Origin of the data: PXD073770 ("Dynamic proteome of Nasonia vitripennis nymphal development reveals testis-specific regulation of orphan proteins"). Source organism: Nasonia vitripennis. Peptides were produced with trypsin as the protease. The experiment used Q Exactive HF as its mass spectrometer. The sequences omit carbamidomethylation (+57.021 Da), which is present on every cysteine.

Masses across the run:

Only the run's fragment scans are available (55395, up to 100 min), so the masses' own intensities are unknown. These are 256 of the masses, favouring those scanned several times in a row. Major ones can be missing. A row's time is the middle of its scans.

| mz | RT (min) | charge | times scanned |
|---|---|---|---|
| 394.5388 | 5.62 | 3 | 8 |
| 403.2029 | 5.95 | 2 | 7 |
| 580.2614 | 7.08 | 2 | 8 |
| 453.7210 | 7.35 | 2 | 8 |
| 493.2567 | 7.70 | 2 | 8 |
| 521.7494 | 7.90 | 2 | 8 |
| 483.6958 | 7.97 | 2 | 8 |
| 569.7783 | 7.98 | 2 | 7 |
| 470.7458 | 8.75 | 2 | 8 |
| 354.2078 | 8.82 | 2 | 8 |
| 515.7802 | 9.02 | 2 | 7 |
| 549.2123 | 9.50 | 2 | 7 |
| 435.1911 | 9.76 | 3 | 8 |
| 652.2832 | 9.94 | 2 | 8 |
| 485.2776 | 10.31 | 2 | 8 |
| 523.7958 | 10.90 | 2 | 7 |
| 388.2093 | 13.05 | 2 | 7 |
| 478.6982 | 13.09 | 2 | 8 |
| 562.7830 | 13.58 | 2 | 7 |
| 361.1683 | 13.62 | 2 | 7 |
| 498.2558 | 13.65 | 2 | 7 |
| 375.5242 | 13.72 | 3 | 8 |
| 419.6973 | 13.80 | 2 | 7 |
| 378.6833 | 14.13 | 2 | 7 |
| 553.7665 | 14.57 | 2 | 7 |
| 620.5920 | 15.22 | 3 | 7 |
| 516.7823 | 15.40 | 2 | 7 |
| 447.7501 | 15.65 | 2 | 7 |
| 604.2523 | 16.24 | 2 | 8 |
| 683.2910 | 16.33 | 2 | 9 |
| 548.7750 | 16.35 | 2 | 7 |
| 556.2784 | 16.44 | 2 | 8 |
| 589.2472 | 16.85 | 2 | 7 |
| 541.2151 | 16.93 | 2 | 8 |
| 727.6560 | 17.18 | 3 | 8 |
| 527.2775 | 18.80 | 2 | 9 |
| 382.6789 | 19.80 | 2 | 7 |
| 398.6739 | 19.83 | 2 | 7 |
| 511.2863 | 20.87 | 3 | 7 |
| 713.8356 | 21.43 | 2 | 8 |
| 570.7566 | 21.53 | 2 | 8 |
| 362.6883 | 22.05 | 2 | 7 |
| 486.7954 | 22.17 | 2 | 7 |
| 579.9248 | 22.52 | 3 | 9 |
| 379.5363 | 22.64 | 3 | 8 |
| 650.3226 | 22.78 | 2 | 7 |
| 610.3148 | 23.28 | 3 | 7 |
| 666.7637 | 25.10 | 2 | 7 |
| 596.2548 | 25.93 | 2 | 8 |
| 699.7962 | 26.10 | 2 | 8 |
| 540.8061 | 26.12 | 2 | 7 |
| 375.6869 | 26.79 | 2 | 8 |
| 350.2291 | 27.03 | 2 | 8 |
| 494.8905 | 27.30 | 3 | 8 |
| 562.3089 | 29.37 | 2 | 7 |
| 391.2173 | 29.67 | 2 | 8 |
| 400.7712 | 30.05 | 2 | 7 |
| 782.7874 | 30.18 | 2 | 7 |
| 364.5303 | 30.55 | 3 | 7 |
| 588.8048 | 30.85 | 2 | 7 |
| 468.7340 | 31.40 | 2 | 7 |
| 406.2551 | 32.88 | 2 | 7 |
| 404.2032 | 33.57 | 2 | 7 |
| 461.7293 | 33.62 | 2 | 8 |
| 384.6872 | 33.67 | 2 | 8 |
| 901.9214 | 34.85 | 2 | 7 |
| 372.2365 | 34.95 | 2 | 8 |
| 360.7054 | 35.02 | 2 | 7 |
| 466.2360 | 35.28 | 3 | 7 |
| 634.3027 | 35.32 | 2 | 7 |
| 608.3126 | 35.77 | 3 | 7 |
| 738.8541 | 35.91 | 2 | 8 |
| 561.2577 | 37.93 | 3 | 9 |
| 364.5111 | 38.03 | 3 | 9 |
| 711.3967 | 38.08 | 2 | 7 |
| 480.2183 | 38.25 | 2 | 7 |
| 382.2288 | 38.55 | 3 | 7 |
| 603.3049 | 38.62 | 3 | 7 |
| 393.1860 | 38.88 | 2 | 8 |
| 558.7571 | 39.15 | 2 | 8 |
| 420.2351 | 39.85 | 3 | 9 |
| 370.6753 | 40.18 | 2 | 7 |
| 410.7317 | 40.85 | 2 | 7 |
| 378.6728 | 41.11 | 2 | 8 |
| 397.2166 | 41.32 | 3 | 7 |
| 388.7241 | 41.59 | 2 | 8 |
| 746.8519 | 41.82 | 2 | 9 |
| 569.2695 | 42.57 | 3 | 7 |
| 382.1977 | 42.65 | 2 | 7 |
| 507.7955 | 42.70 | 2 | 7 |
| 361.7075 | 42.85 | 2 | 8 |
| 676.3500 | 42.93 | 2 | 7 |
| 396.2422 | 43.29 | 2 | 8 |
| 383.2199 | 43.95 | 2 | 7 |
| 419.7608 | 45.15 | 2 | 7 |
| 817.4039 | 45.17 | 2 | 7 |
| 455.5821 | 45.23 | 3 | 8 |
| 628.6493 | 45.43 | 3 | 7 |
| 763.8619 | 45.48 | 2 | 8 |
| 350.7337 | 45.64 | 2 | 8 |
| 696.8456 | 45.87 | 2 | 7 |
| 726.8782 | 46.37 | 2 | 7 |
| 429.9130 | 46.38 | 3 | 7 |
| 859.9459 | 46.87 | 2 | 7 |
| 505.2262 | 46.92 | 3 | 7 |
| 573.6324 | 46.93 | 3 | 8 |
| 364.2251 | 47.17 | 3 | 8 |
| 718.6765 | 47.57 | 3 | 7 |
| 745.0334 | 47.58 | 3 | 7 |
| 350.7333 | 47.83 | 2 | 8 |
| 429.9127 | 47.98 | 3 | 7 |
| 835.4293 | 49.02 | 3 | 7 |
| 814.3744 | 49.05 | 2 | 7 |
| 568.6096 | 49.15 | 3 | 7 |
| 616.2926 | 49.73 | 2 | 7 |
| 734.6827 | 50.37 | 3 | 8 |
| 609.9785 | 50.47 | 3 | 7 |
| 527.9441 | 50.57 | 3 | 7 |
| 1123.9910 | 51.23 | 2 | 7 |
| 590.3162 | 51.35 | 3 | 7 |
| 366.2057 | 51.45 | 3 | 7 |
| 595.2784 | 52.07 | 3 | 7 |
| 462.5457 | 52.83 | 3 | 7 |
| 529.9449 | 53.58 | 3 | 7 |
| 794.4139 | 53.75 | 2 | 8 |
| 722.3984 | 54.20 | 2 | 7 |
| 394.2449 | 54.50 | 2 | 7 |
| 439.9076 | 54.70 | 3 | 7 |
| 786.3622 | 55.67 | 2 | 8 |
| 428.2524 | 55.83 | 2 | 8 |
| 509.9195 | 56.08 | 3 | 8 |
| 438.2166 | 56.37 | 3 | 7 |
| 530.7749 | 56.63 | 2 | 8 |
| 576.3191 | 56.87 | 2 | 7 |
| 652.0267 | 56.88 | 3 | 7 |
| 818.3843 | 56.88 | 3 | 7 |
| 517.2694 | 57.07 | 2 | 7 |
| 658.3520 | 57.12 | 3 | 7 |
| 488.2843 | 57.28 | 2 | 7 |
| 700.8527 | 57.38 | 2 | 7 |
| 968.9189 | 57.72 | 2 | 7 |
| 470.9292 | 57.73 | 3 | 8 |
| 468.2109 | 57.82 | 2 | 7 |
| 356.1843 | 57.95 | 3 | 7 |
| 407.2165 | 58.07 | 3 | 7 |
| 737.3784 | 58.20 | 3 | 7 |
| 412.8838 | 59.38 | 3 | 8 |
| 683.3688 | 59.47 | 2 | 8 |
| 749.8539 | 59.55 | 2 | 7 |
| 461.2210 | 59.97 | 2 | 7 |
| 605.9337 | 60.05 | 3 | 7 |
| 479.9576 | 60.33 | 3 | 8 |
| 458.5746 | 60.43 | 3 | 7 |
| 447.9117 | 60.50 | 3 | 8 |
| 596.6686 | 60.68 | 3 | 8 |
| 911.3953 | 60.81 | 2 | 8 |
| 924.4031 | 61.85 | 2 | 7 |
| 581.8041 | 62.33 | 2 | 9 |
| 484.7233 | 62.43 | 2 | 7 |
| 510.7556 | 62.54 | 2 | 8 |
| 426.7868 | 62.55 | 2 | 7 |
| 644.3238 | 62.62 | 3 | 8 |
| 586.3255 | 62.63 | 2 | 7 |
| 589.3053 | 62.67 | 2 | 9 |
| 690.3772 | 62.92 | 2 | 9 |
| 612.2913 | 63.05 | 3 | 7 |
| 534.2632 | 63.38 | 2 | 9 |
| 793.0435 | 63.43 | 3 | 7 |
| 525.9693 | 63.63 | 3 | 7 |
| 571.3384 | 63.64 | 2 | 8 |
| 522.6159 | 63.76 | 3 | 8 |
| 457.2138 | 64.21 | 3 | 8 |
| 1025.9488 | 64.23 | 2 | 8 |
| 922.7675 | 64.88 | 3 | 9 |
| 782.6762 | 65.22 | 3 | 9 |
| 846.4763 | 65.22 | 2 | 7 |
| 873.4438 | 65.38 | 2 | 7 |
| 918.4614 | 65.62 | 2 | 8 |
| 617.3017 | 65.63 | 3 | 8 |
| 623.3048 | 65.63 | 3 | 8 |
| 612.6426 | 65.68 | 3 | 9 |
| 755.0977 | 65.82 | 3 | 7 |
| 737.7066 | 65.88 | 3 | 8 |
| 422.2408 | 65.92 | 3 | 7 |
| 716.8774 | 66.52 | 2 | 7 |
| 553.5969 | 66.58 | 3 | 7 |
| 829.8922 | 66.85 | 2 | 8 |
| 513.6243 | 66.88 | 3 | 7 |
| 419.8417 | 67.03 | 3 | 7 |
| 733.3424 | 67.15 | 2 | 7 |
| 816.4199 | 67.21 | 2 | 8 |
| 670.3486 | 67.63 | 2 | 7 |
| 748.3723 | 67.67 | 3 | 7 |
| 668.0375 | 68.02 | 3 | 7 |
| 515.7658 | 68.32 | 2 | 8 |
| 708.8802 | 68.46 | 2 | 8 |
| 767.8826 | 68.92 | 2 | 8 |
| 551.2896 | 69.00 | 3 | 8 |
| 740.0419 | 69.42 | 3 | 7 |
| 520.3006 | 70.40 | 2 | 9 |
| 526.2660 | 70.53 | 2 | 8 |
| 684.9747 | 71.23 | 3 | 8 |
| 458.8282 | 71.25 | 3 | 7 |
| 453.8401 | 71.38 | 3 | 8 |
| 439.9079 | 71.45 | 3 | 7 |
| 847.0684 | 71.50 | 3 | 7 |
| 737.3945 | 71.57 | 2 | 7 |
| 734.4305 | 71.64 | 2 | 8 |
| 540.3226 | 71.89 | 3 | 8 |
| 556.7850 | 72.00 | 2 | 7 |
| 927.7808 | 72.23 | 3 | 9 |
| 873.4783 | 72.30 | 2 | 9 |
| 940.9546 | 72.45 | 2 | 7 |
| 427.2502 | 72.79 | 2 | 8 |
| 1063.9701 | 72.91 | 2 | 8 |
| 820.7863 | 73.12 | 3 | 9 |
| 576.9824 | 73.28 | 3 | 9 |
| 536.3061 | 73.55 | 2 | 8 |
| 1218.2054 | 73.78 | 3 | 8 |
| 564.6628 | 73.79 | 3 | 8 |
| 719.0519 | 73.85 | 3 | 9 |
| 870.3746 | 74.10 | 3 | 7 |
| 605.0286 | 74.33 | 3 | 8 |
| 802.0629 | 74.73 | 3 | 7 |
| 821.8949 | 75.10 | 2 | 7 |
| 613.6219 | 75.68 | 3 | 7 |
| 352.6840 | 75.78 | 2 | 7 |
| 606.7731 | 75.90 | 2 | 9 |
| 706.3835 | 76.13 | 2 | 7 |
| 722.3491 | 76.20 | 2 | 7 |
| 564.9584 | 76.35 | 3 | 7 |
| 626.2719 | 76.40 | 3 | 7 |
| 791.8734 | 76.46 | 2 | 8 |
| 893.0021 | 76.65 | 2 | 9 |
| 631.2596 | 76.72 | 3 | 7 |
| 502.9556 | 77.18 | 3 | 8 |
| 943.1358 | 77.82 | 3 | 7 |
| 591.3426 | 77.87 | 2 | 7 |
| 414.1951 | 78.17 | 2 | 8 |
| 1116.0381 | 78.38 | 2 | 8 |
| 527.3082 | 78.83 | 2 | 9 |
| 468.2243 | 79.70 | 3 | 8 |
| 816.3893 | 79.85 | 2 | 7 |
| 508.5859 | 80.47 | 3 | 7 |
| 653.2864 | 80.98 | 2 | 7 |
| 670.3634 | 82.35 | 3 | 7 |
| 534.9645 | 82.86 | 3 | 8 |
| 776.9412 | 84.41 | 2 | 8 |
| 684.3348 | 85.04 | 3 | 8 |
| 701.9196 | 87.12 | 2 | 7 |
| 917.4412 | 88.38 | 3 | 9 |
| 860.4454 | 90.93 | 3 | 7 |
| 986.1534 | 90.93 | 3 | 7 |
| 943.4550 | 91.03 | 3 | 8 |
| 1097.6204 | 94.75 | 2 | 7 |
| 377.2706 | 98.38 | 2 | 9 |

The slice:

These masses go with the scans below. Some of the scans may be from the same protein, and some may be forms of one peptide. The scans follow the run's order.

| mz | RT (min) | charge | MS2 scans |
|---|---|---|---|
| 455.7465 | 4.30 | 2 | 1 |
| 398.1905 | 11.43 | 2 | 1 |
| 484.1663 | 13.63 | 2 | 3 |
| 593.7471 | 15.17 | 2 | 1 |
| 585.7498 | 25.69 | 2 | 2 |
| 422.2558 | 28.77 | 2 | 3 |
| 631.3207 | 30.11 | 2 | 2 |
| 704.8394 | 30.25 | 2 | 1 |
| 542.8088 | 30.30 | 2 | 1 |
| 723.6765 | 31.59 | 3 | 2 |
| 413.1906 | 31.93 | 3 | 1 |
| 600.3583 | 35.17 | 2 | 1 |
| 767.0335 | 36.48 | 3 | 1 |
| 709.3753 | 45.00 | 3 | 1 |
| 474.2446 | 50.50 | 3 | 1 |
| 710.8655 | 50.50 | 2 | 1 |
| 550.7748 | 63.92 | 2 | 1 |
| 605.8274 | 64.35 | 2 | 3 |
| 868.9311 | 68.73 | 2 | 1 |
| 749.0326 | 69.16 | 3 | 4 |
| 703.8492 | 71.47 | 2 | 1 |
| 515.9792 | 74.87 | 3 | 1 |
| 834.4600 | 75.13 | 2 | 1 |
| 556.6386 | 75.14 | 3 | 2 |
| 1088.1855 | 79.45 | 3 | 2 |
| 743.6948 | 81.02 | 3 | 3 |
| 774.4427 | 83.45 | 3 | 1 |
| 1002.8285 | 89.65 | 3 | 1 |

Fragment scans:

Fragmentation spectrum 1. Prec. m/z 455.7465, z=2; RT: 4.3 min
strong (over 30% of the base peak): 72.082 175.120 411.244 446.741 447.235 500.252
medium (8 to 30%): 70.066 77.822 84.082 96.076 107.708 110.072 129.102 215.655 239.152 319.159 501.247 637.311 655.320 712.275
Fragment assignments: 175.120 y1, 411.244 y3, 655.320 y5, 500.252 b4, 637.311 b5, 319.159 b5(2+), 239.152 b2-NH3, 446.741 p-H2O(2+), 447.235 p-NH3(2+), 72.082 V immonium, 110.072 H immonium
Ranked matches:
1. VREDHVR, probability 95%
Protein: V-type proton ATPase subunit E (100115358, A0A7M7GG68)

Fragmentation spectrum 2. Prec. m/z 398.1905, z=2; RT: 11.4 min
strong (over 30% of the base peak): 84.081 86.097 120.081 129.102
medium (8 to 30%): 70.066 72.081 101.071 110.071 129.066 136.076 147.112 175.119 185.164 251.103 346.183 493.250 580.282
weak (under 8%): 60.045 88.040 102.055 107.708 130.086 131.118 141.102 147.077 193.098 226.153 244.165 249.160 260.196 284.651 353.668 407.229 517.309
Fragment assignments: 175.119 y1, 346.183 y3, 493.250 y4, 580.282 y5, 129.066 b2, 353.668 y7-H2O(2+), 101.071 a2, 60.045 S immonium, 120.081 F immonium
Ranked matches:
1. AGSSFGNR, probability 90%
Protein: RRM domain-containing protein (100115497, A0A7M7M6K2)

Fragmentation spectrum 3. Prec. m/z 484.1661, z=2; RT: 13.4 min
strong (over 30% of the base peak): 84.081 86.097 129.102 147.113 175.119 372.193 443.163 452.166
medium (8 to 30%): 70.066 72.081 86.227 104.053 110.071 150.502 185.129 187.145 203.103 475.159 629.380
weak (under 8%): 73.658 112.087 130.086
Fragment assignments: no assignments
Ranked matches: unknown

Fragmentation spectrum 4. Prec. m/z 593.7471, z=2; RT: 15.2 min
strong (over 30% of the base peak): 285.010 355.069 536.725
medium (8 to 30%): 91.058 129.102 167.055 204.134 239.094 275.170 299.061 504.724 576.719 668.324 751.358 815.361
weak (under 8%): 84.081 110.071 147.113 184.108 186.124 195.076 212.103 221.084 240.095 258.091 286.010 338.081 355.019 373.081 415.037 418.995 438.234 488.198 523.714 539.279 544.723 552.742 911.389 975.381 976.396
Fragment assignments: 147.113 y1, 204.134 y2, 275.170 y3, 438.234 y4, 539.279 y5, 668.324 y6, 815.361 y7, 975.381 y8, 488.198 y8(2+), 536.725 y9(2+), 212.103 b2, 129.102 y1-H2O, 186.124 y2-H2O, 751.358 y7-CH4SO, 911.389 y8-CH4SO, 504.724 y9-CH4SO(2+), 195.076 b2-NH3, 184.108 a2, 84.081 K-NH3 immonium
Ranked matches:
1. NPCM[Oxidation]ETYAGK, probability 99%
Protein: Peptidase M14 domain-containing protein (A0A7M7G9H0)

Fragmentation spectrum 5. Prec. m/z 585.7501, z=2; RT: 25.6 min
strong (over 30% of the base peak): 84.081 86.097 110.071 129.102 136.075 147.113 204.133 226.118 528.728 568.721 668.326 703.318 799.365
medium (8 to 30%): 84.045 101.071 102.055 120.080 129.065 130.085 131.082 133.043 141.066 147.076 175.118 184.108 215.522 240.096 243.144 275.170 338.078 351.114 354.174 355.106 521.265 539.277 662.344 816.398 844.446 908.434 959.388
Compared with scan 4, this peptide measures about 15.99 Da lighter. Shared peaks include scan 4's y1, y2, y3, y5 and y6. Shifted by that mass, divided by the ion's charge: scan 4's y7 to 799.365, y8 to 959.388, y9(2+) to 528.728.
Fragment assignments: 147.113 y1, 204.133 y2, 275.170 y3, 539.277 y5, 668.326 y6, 799.365 y7, 959.388 y8, 528.728 y9(2+), 129.102 y1-H2O, 130.085 y1-NH3, 521.265 y5-H2O, 355.106 b3-NH3, 184.108 a2, 84.045 E-H2O immonium, 84.081 K-NH3 immonium, 102.055 E immonium, 133.043 C(cam) immonium, 136.075 Y immonium
Ranked matches:
1. NPCMETYAGK, probability 99%
Protein: Peptidase M14 domain-containing protein (A0A7M7G9H0)

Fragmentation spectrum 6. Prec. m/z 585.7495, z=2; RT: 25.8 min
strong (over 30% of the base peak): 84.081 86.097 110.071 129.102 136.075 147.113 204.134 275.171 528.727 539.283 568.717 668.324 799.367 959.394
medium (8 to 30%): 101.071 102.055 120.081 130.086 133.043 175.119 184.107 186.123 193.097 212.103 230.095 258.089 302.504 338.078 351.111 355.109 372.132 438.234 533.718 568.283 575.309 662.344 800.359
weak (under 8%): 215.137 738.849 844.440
Same precursor as scan 5 and at about the same time. The peaks in common include scan 5's y1, y2, y3, y5, y6, y7, y8 and y9(2+).
Fragment assignments: 147.113 y1, 204.134 y2, 275.171 y3, 438.234 y4, 539.283 y5, 668.324 y6, 799.367 y7, 959.394 y8, 528.727 y9(2+), 212.103 b2, 372.132 b3, 129.102 y1-H2O, 130.086 y1-NH3, 186.123 y2-H2O, 355.109 b3-NH3, 184.107 a2, 230.095 int(PC-CO), 258.089 int(PC), 84.081 K-NH3 immonium, 102.055 E immonium, 133.043 C(cam) immonium, 136.075 Y immonium
Ranked matches:
1. NPCMETYAGK, probability 99%
Protein: Peptidase M14 domain-containing protein (A0A7M7G9H0)

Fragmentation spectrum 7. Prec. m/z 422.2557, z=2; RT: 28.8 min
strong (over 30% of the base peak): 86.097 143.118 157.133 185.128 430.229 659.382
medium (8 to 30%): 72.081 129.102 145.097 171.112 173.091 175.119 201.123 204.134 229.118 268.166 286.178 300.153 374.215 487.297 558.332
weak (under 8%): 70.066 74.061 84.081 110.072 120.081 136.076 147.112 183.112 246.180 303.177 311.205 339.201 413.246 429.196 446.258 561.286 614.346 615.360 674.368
Fragment assignments: 175.119 y1, 303.177 y2, 374.215 y3, 487.297 y4, 558.332 y5, 659.382 y6, 185.128 b2, 286.178 b3, 268.166 b3-H2O, 339.201 b4-H2O, 157.133 a2, 413.246 p-H2O(2+), 145.097 int(TA-CO), 173.091 int(TA), 74.061 T immonium, 86.097 L/I immonium
Ranked matches:
1. AITALAQR, probability 99%
Protein: Peptidase M14 domain-containing protein (A0A7M7G9H0)

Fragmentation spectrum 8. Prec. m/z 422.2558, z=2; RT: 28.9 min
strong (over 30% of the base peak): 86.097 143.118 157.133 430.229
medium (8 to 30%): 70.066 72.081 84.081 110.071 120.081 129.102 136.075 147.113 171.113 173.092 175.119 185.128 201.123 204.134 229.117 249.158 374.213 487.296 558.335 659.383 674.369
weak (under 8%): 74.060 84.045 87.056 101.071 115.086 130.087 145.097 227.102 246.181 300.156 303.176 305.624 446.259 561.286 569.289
Same precursor as scan 7 and at about the same time. Shared peaks include scan 7's b2, y1, y2, y3, y4, y5 and y6.
Fragment assignments: 175.119 y1, 303.176 y2, 374.213 y3, 487.296 y4, 558.335 y5, 659.383 y6, 185.128 b2, 157.133 a2, 145.097 int(TA-CO), 173.092 int(TA), 74.060 T immonium, 84.045 Q-NH3 immonium, 86.097 L/I immonium, 101.071 Q immonium
Ranked matches:
1. AITALAQR, probability 99%
Protein: Peptidase M14 domain-containing protein (A0A7M7G9H0)

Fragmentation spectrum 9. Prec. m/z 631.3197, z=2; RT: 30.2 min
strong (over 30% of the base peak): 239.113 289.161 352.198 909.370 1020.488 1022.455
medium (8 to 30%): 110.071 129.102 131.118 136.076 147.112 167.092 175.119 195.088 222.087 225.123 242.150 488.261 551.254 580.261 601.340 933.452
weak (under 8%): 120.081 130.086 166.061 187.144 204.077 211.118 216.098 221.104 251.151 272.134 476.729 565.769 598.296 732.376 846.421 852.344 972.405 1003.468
Fragment assignments: 175.119 y1, 488.261 y4, 601.340 y5, 732.376 y6, 846.421 y7, 933.452 y8, 1020.488 y9, 242.150 b2, 1003.468 y9-NH3, 565.769 y10-H2O(2+), 225.123 b2-NH3
Ranked matches:
1. IQSSNMLNQAR, probability 99%
Protein: V-type proton ATPase subunit E (100115358, A0A7M7GG68)

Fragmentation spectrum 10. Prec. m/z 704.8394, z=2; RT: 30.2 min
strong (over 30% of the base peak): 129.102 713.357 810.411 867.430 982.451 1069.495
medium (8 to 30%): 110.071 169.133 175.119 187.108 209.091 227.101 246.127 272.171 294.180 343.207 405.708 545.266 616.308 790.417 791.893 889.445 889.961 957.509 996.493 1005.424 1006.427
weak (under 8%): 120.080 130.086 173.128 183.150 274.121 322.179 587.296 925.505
Fragment assignments: 175.119 y1, 272.171 y2, 343.207 y3, 545.266 y5, 616.308 y6, 713.357 y7, 810.411 y8, 405.708 y8(2+), 867.430 y9, 982.451 y10, 1069.495 y11, 227.101 b2, 209.091 b2-H2O, 322.179 b3-H2O
Ranked matches:
1. EPISDGPPASDAPR, probability 99%
Protein: RRM domain-containing protein (100115497, A0A7M7M6K2)

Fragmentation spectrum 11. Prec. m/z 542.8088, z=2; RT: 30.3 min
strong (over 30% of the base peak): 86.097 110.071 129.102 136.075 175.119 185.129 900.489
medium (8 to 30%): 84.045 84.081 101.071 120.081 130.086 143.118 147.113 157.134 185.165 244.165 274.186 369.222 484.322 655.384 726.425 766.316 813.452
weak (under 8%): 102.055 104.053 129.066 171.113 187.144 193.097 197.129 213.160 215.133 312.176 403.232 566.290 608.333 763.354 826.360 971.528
Fragment assignments: 175.119 y1, 484.322 y4, 655.384 y6, 726.425 y7, 813.452 y8, 900.489 y9, 971.528 y10, 185.129 b2, 157.134 a2, 244.165 a3, 101.071 int(AG-CO), 129.066 int(AG), 185.165 int(VL-CO), 197.129 int(PV), 213.160 int(VL), 86.097 L/I immonium
Ranked matches:
1. IASSAGNPVLR, probability 99%
Protein: Uncharacterized protein (100123967, A0A7M6UFD8)

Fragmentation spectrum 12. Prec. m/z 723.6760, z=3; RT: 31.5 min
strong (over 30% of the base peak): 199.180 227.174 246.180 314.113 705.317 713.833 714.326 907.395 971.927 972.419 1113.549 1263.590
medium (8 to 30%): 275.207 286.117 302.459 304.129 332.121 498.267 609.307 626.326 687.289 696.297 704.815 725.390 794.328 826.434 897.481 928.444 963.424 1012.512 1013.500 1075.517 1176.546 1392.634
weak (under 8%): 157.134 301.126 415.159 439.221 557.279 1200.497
Fragment assignments: 275.207 y2, 928.444 y8, 1075.517 y9, 1263.590 y11, 1392.634 y12, 907.395 y16(2+), 971.927 y17(2+), 227.174 b2, 199.180 a2
Ranked matches:
1. IIEGSNYESTFGTNEHDKK, probability 90%
Protein: FAS1 domain-containing protein (A0A7M7IPR5)

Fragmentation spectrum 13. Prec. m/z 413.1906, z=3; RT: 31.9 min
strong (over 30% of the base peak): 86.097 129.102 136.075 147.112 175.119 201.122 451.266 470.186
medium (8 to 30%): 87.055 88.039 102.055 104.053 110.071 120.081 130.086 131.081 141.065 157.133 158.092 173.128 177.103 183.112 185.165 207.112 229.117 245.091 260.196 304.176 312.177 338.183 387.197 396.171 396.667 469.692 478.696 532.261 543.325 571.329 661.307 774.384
Fragment assignments: 175.119 y1, 312.177 y2, 532.261 y4, 661.307 y5, 774.384 y6, 87.055 a1, 158.092 a2, 86.097 L/I immonium, 88.039 D immonium, 102.055 E immonium, 110.071 H immonium, 136.075 Y immonium
Ranked matches:
1. NAYDLEGYHR, probability 99%
Protein: Prominin-like protein (A0A7M7GD33)

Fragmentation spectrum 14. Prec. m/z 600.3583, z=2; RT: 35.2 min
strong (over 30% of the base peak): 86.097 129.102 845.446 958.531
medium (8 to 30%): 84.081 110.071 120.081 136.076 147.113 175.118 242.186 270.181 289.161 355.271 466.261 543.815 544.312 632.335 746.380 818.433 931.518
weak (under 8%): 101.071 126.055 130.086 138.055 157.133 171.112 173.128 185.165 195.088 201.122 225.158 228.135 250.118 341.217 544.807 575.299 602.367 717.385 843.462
Fragment assignments: 175.118 y1, 289.161 y2, 632.335 y5, 746.380 y6, 845.446 y7, 958.531 y8, 543.815 y9(2+), 242.186 b2, 355.271 b3, 225.158 b2-NH3, 84.081 K-NH3 immonium, 86.097 L/I immonium, 544.312 y9(2+) isotope
Ranked matches:
1. IKIVNTLENR, probability 99%
Protein: V-type proton ATPase subunit E (100115358, A0A7M7GG68)
Probable second peptide in the scan: LGVITDKGIER [z=2] - 171.112 b2, 270.181 b3, 717.385 y6, 818.433 y7, 931.518 y8

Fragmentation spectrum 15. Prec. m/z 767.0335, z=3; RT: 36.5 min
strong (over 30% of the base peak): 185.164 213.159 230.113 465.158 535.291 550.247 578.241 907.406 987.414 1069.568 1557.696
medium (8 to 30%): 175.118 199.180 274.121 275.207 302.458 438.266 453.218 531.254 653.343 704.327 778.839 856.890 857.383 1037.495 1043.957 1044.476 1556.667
Fragment assignments: 275.207 y2, 438.266 y3, 1037.495 y8, 1556.667 y13, 778.839 y13(2+), 856.890 y15(2+), 907.406 y16(2+), 987.414 y17(2+), 1043.957 y18(2+), 213.159 b2, 453.218 y7-H2O(2+), 185.164 a2, 274.121 int(LC)
Ranked matches:
1. VLLCTGVSSETDNNENQYKK, probability 90%
Protein: Uroporphyrinogen-III synthase (100114801, A0A7M7G239)

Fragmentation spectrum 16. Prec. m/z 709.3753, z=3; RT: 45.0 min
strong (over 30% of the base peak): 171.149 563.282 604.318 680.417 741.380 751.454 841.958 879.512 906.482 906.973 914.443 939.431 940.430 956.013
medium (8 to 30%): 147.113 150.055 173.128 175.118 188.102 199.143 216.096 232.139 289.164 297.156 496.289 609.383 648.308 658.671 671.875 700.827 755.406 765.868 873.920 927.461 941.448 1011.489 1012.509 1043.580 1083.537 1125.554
Fragment assignments: 175.118 y1, 841.958 y14(2+), 906.482 y15(2+), 956.013 y16(2+), 216.096 b2, 297.156 b3-H2O, 188.102 a2
Ranked matches:
1. NTVENNLVLYHISNRPSR, probability 60%
Protein: FAS1 domain-containing protein (A0A7M7IPR5), if the peptide is right

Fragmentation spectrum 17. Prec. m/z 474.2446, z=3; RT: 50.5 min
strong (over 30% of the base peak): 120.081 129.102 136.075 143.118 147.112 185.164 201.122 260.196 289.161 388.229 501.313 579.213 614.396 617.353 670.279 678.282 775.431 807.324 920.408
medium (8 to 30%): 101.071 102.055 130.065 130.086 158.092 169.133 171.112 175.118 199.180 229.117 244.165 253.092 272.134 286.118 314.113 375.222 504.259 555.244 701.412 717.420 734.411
Fragment assignments: 175.118 y1, 289.161 y3, 388.229 y4, 501.313 y5, 614.396 y6, 253.092 b2, 579.213 b5, 678.282 b6, 807.324 b7, 920.408 b8, 158.092 y1-NH3, 272.134 y3-NH3, 102.055 E immonium
Ranked matches:
1. DHPDNVELLVGGR, probability 99%
Protein: Peptidase M14 domain-containing protein (A0A7M7G9H0)

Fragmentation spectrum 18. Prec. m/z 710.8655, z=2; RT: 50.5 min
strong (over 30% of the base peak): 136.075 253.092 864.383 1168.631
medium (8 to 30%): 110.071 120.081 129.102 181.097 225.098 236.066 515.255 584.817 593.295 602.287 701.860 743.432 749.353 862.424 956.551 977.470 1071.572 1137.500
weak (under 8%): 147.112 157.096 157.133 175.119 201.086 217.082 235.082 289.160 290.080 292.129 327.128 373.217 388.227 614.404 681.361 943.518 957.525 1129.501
Same neutral mass as scan 17, in a different charge state and at about the same time. Recurring here: scan 17's b2, y1, y3, y4 and y6.
Fragment assignments: 175.119 y1, 289.160 y3, 388.227 y4, 614.404 y6, 743.432 y7, 956.551 y9, 1071.572 y10, 1168.631 y11, 584.817 y11(2+), 253.092 b2, 235.082 b2-H2O, 225.098 a2, 701.860 p-H2O(2+), 327.128 int(PDN), 110.071 H immonium
Ranked matches:
1. DHPDNVELLVGGR, probability 99%
Protein: Peptidase M14 domain-containing protein (A0A7M7G9H0)
Probable second peptide in the scan: GVECIDFSPNER [z=2] - 157.096 b2, 515.255 y4, 602.287 y5, 749.353 y6, 864.383 y7, 977.470 y8, 1137.500 y9

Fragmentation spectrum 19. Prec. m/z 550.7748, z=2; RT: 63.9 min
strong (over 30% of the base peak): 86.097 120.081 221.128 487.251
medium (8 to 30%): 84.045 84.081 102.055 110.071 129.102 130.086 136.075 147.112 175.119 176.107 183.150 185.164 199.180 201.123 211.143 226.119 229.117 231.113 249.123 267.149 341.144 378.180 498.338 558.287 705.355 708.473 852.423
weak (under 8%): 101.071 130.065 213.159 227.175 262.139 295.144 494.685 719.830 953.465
Fragment assignments: 147.112 y1, 262.139 y2, 487.251 y4, 558.287 y5, 705.355 y6, 852.423 y7, 953.465 y8, 249.123 b2, 129.102 y1-H2O, 130.086 y1-NH3, 231.113 b2-H2O, 378.180 b3-H2O, 221.128 a2, 226.119 int(PQ), 267.149 int(FF-CO), 295.144 int(FF), 341.144 int(PQD), 84.045 Q-NH3 immonium, 84.081 K-NH3 immonium, 101.071 Q immonium, 120.081 F immonium
Ranked matches:
1. FTFFAPQDK, probability 99%
Protein: FAS1 domain-containing protein (A0A7M7IPR5)

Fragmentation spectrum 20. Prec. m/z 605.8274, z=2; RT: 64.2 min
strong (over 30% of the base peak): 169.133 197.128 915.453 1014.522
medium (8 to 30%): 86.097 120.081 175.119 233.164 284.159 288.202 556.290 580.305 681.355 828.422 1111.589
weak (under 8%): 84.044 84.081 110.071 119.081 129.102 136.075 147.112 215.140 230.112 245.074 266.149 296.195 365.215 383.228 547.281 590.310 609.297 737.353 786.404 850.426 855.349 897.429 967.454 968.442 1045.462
Fragment assignments: 175.119 y1, 288.202 y2, 580.305 y4, 681.355 y5, 828.422 y6, 915.453 y7, 1014.522 y8, 556.290 y9(2+), 197.128 b2, 296.195 b3, 383.228 b4, 547.281 y9-H2O(2+), 365.215 b4-H2O, 169.133 a2, 266.149 int(PVS-H2O), 284.159 int(PVS), 84.044 E-H2O immonium, 86.097 L/I immonium, 120.081 F immonium, 136.075 Y immonium
Ranked matches:
1. VPVSFTYELR, probability 99%
Protein: Peptidase M14 domain-containing protein (A0A7M7G9H0)
Probable second peptide in the scan: GHQGPCAFLIM[Oxidation]ASGLDK [z=3] - 147.112 y1, 590.310 y6, 737.353 y7, 850.426 y8, 855.349 b8, 968.442 b9

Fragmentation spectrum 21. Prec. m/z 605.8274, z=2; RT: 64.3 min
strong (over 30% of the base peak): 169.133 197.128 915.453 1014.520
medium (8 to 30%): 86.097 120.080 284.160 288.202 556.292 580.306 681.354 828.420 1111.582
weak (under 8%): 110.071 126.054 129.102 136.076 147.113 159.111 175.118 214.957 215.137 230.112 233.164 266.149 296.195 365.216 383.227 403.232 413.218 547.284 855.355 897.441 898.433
Same precursor as scan 20 and at about the same time. Shared peaks include scan 20's y1, y2, y4, y5, y6, y7, y8 and y9(2+).
Fragment assignments: 175.118 y1, 288.202 y2, 580.306 y4, 681.354 y5, 828.420 y6, 915.453 y7, 1014.520 y8, 1111.582 y9, 556.292 y9(2+), 197.128 b2, 296.195 b3, 383.227 b4, 897.441 y7-H2O, 898.433 y7-NH3, 547.284 y9-H2O(2+), 365.216 b4-H2O, 169.133 a2, 266.149 int(PVS-H2O), 284.160 int(PVS), 86.097 L/I immonium, 120.080 F immonium, 136.076 Y immonium
Ranked matches:
1. VPVSFTYELR, probability 99%
Protein: Peptidase M14 domain-containing protein (A0A7M7G9H0)

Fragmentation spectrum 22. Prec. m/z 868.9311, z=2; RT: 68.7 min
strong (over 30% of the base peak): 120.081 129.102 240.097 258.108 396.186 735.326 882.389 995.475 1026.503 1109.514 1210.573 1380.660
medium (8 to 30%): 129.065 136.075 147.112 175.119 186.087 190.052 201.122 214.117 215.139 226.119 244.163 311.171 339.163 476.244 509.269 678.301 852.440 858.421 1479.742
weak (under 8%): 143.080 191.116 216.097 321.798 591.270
Fragment assignments: 147.112 y1, 476.244 y5, 591.270 y6, 678.301 y7, 735.326 y8, 882.389 y9, 995.475 y10, 1109.514 y11, 1210.573 y12, 1380.660 y14, 1479.742 y15, 258.108 b2, 129.102 y1-H2O, 201.122 y2-NH3, 240.097 b2-H2O, 339.163 b3-H2O, 396.186 b4-H2O, 509.269 b5-H2O, 186.087 int(NA), 215.139 int(LT), 216.097 int(TN), 120.081 F immonium
Ranked matches:
1. EQVGLTNIFGSDSGNAK, probability 90%
Protein: Uroporphyrinogen-III synthase (100114801, A0A7M7G239)

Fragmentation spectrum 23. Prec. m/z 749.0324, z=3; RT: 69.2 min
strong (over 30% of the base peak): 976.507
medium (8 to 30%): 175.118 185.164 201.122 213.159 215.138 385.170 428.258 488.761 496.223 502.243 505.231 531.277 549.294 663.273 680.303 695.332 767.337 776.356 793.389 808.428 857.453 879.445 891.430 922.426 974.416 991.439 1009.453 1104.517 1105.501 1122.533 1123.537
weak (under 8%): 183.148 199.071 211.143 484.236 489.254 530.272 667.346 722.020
Fragment assignments: 695.332 y5, 808.428 y6, 879.445 y7, 976.507 y8, 488.761 y8(2+), 1123.537 y9, 680.303 b6, 793.389 b7, 922.426 b8, 1009.453 b9, 505.231 b9(2+), 1122.533 b10, 663.273 b6-NH3, 776.356 b7-NH3, 991.439 b9-H2O, 496.223 b9-H2O(2+), 1104.517 b10-H2O, 1105.501 b10-NH3, 201.122 int(SL)
Ranked matches:
1. QADHDLIESLM[Oxidation]PAIQQEYK, probability 99%
Protein: V-type proton ATPase subunit E (100115358, A0A7M7GG68)

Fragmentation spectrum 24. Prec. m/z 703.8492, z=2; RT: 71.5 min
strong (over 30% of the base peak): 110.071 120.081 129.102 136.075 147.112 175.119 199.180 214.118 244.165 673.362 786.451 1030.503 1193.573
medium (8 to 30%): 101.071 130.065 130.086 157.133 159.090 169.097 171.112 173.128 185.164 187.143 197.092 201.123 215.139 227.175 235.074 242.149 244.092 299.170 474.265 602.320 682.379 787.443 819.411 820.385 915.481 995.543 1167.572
Fragment assignments: 175.119 y1, 474.265 y4, 602.320 y5, 673.362 y6, 786.451 y7, 915.481 y8, 1030.503 y9, 1193.573 y10, 214.118 b2, 197.092 b2-NH3, 101.071 Q immonium, 136.075 Y immonium
Ranked matches:
1. VNYDELAQALDR, probability 99%
Protein: Prominin-like protein (A0A7M7GD33)

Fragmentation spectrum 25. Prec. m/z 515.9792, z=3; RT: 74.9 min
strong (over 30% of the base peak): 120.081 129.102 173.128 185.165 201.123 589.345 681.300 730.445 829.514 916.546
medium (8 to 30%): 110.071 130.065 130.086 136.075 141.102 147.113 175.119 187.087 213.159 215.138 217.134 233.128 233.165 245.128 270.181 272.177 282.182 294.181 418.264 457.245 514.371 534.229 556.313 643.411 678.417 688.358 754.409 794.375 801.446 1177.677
Fragment assignments: 147.113 y1, 1177.677 y10, 589.345 y10(2+), 213.159 b2, 270.181 b3, 129.102 y1-H2O, 130.086 y1-NH3, 185.165 a2, 136.075 Y immonium
Ranked matches:
1. VLGVPYTTVLDKLK, probability 90%
Protein: FAS1 domain-containing protein (A0A7M7IPR5)

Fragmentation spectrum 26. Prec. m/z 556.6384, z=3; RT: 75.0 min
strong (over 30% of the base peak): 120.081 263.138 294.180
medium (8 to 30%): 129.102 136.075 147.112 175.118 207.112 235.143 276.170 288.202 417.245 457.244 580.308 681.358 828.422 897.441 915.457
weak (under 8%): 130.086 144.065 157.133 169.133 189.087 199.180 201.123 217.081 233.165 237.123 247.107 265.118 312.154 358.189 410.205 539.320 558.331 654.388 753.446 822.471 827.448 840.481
Relative to scan 20, the neutral mass is about 457.25 Da heavier. Recurring here: that scan's y1, y2, y4, y5, y6 and y7. Shifted by that mass: that scan's b3 to 753.446 (b7 here), b4 to 840.481 (b8 here).
Fragment assignments: 175.118 y1, 288.202 y2, 417.245 y3, 580.308 y4, 681.358 y5, 828.422 y6, 915.457 y7, 217.081 b2, 753.446 b7, 840.481 b8, 897.441 y7-H2O, 312.154 b3-H2O, 539.320 b5-H2O, 822.471 b8-H2O, 189.087 a2, 237.123 int(TY-CO), 247.107 int(TY-H2O), 265.118 int(TY), 120.081 F immonium, 136.075 Y immonium
Ranked matches:
1. DTLKVPVSFTYELR, probability 99%
Protein: Peptidase M14 domain-containing protein (A0A7M7G9H0)

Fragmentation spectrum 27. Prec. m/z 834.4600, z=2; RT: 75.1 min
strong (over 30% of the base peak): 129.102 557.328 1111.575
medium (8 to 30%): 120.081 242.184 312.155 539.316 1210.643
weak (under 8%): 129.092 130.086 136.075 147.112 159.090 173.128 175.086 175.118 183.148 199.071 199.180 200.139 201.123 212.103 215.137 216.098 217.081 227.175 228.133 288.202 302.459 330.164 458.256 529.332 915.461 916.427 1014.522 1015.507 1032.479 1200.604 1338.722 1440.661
The same neutral mass as scan 26, at another charge and at about the same time. The peaks in common include that scan's b2, y1, y2 and y7.
Fragment assignments: 175.118 y1, 288.202 y2, 915.461 y7, 1014.522 y8, 1111.575 y9, 1210.643 y10, 217.081 b2, 330.164 b3, 458.256 b4, 557.328 b5, 199.071 b2-H2O, 312.155 b3-H2O, 539.316 b5-H2O, 529.332 a5, 215.137 int(TL), 242.184 int(LK), 120.081 F immonium, 136.075 Y immonium
Ranked matches:
1. DTLKVPVSFTYELR, probability 90%
Protein: Peptidase M14 domain-containing protein (A0A7M7G9H0)

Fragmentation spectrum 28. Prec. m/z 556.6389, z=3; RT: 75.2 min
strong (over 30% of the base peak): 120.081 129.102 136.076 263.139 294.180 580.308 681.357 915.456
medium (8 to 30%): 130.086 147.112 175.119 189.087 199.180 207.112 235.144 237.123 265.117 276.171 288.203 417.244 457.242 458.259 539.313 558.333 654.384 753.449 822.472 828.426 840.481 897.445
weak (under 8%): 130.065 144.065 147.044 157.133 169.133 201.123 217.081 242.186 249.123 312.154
The same precursor as scan 26 and at about the same time. The peaks in common include scan 26's b8, y1, y2, y3, y4, y5, y6 and y7.
Fragment assignments: 175.119 y1, 288.203 y2, 417.244 y3, 580.308 y4, 681.357 y5, 828.426 y6, 915.456 y7, 217.081 b2, 458.259 b4, 654.384 b6, 753.449 b7, 840.481 b8, 897.445 y7-H2O, 312.154 b3-H2O, 539.313 b5-H2O, 822.472 b8-H2O, 189.087 a2, 237.123 int(TY-CO), 242.186 int(LK), 249.123 int(FT), 265.117 int(TY), 120.081 F immonium, 136.076 Y immonium
Ranked matches:
1. DTLKVPVSFTYELR, probability 99%
Protein: Peptidase M14 domain-containing protein (A0A7M7G9H0)

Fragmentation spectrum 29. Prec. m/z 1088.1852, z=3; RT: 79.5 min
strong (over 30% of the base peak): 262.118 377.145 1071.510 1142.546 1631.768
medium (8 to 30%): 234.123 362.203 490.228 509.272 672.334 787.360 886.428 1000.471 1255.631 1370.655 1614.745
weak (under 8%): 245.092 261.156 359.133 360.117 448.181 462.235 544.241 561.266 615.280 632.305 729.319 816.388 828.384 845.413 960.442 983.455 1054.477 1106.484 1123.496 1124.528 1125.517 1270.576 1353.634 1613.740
Fragment assignments: no assignments
Ranked matches: none found

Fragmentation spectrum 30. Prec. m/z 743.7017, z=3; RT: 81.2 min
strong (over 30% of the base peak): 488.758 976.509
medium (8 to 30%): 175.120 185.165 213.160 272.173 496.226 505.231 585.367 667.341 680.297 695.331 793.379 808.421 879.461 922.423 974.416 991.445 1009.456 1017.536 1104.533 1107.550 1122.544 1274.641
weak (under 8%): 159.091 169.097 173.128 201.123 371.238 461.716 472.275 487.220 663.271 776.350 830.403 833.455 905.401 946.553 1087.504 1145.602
Against scan 23, this peptide measures about 15.99 Da lighter. Recurring here: that scan's b9, b9(2+), b10, y5, y6, y7, y8 and y8(2+). Moved by the same mass: that scan's y9 to 1107.550.
Fragment assignments: 695.331 y5, 808.421 y6, 879.461 y7, 976.509 y8, 488.758 y8(2+), 1107.550 y9, 680.297 b6, 793.379 b7, 922.423 b8, 461.716 b8(2+), 1009.456 b9, 505.231 b9(2+), 1122.544 b10, 663.271 b6-NH3, 776.350 b7-NH3, 905.401 b8-NH3, 991.445 b9-H2O, 496.226 b9-H2O(2+), 1104.533 b10-H2O, 169.097 int(PA), 173.128 int(SL-CO), 201.123 int(SL), 667.341 int(PAIQQE)
Ranked matches:
1. QADHDLIESLMPAIQQEYK, probability 99%
Protein: V-type proton ATPase subunit E (100115358, A0A7M7GG68)

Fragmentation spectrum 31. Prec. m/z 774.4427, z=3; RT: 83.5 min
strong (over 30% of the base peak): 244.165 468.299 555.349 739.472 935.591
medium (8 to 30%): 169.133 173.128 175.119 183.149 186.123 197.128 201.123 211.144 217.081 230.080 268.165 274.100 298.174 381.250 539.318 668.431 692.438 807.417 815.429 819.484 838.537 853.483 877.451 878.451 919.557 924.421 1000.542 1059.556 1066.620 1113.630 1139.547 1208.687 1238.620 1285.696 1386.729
Fragment assignments: 244.165 y2, 555.349 y5, 668.431 y6, 739.472 y7, 838.537 y8, 935.591 y9, 468.299 y9(2+), 1208.687 y12, 186.123 b2, 853.483 b8, 1000.542 b9, 1113.630 b10, 1386.729 b13, 169.133 int(PV-CO), 173.128 int(IS-CO), 183.149 int(PI-CO), 197.128 int(PV), 201.123 int(IS), 211.144 int(PI), 217.081 int(DT), 268.165 int(PVA), 298.174 int(PIS), 381.250 int(PVAL), 539.318 int(PISLQ)
Ranked matches:
1. GKPISLQEFLGDTPVALPTLPK, probability 99%
Protein: RRM domain-containing protein (100115497, A0A7M7M6K2)

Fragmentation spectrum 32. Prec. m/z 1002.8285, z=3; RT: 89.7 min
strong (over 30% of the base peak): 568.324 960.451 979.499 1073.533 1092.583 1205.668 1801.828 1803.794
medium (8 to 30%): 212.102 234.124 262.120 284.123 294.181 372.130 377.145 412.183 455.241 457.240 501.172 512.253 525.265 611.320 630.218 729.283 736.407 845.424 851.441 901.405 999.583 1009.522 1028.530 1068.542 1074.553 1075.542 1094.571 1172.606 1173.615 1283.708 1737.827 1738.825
Fragment assignments: 294.181 y2, 512.253 y4, 611.320 y5, 845.424 y7, 960.451 y8, 1073.533 y9, 1172.606 y10, 1801.828 y15, 901.405 y15(2+), 455.241 b4, 568.324 b5, 736.407 b7, 851.441 b8, 979.499 b9, 1092.583 b10, 1205.668 b11, 212.102 int(PN), 284.123 int(PAD), 412.183 int(PADQ), 501.172 int(PNCE), 525.265 int(PADQI), 630.218 int(PNCEE), 729.283 int(PNCEEV), 1173.615 y10 isotope
Ranked matches:
1. HGFILPADQIIPNCEEVLDSFVAM[Oxidation]FK, probability 99%
Protein: Peptidase M14 domain-containing protein (A0A7M7G9H0)

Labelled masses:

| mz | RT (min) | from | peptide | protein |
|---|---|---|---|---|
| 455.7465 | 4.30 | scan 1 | VREDHVR | V-type proton ATPase subunit E (A0A7M7GG68) |
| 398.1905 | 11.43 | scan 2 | AGSSFGNR | RRM domain-containing protein (A0A7M7M6K2) |
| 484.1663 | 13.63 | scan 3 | unknown | - |
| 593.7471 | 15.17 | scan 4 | NPCM[Oxidation]ETYAGK | Peptidase M14 domain-containing protein (A0A7M7G9H0) |
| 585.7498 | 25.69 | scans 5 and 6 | NPCMETYAGK | Peptidase M14 domain-containing protein (A0A7M7G9H0) |
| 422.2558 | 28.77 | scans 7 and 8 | AITALAQR | Peptidase M14 domain-containing protein (A0A7M7G9H0) |
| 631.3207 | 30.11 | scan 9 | IQSSNMLNQAR | V-type proton ATPase subunit E (A0A7M7GG68) |
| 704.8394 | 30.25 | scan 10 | EPISDGPPASDAPR | RRM domain-containing protein (A0A7M7M6K2) |
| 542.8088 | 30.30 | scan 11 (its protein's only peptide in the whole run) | IASSAGNPVLR | Uncharacterized protein (A0A7M6UFD8) (rests on one peptide) |
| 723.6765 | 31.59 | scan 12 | IIEGSNYESTFGTNEHDKK | FAS1 domain-containing protein (A0A7M7IPR5) |
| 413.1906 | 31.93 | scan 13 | NAYDLEGYHR | Prominin-like protein (A0A7M7GD33) |
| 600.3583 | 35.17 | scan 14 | IKIVNTLENR | V-type proton ATPase subunit E (A0A7M7GG68) |
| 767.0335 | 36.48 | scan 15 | VLLCTGVSSETDNNENQYKK | Uroporphyrinogen-III synthase (A0A7M7G239) |
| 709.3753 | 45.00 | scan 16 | NTVENNLVLYHISNRPSR (uncertain) | FAS1 domain-containing protein (A0A7M7IPR5), if the peptide is right |
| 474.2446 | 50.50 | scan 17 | DHPDNVELLVGGR | Peptidase M14 domain-containing protein (A0A7M7G9H0) |
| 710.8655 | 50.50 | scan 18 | DHPDNVELLVGGR | Peptidase M14 domain-containing protein (A0A7M7G9H0) |
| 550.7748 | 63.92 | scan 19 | FTFFAPQDK | FAS1 domain-containing protein (A0A7M7IPR5) |
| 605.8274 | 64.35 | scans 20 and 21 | VPVSFTYELR | Peptidase M14 domain-containing protein (A0A7M7G9H0) |
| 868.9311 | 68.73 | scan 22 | EQVGLTNIFGSDSGNAK | Uroporphyrinogen-III synthase (A0A7M7G239) |
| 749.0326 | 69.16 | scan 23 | QADHDLIESLM[Oxidation]PAIQQEYK | V-type proton ATPase subunit E (A0A7M7GG68) |
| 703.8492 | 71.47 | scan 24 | VNYDELAQALDR | Prominin-like protein (A0A7M7GD33) |
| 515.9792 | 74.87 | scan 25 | VLGVPYTTVLDKLK | FAS1 domain-containing protein (A0A7M7IPR5) |
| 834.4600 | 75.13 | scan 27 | DTLKVPVSFTYELR | Peptidase M14 domain-containing protein (A0A7M7G9H0) |
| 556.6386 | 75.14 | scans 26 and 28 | DTLKVPVSFTYELR | Peptidase M14 domain-containing protein (A0A7M7G9H0) |
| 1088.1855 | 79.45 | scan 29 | unknown | - |
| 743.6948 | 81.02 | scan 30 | QADHDLIESLMPAIQQEYK | V-type proton ATPase subunit E (A0A7M7GG68) |
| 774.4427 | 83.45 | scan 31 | GKPISLQEFLGDTPVALPTLPK | RRM domain-containing protein (A0A7M7M6K2) |
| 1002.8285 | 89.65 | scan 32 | HGFILPADQIIPNCEEVLDSFVAM[Oxidation]FK | Peptidase M14 domain-containing protein (A0A7M7G9H0) |

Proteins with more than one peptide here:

- Scans 1, 9, 14, 23 and 30: 4 peptides of V-type proton ATPase subunit E (100115358, A0A7M7GG68). These scans cover residues 70-80, 86-92, 138-156 and 190-199 of its 226 residues.
- Scans 2, 10 and 31: 3 peptides of RRM domain-containing protein (100115497, A0A7M7M6K2). These scans cover residues 11-32, 286-293 and 330-343 of its 555 residues.
- Scans 4, 5, 6, 7, 8, 17, 18, 20, 21, 26, 27, 28 and 32: 6 peptides of Peptidase M14 domain-containing protein (A0A7M7G9H0). These scans cover residues 137-149, 264-273, 332-339, 366-379 and 384-409 of its 422 residues.
- Scans 12, 19 and 25: 3 peptides of FAS1 domain-containing protein (A0A7M7IPR5). These scans cover residues 132-150, 491-504 and 532-540 of its 695 residues. Scan 16 may belong here too.
- Scans 13 and 24: 2 peptides of Prominin-like protein (A0A7M7GD33). These scans cover residues 226-237 and 686-695 of its 964 residues.
- Scans 15 and 22: 2 peptides of Uroporphyrinogen-III synthase (100114801, A0A7M7G239). These scans cover residues 8-27 and 108-124 of its 259 residues.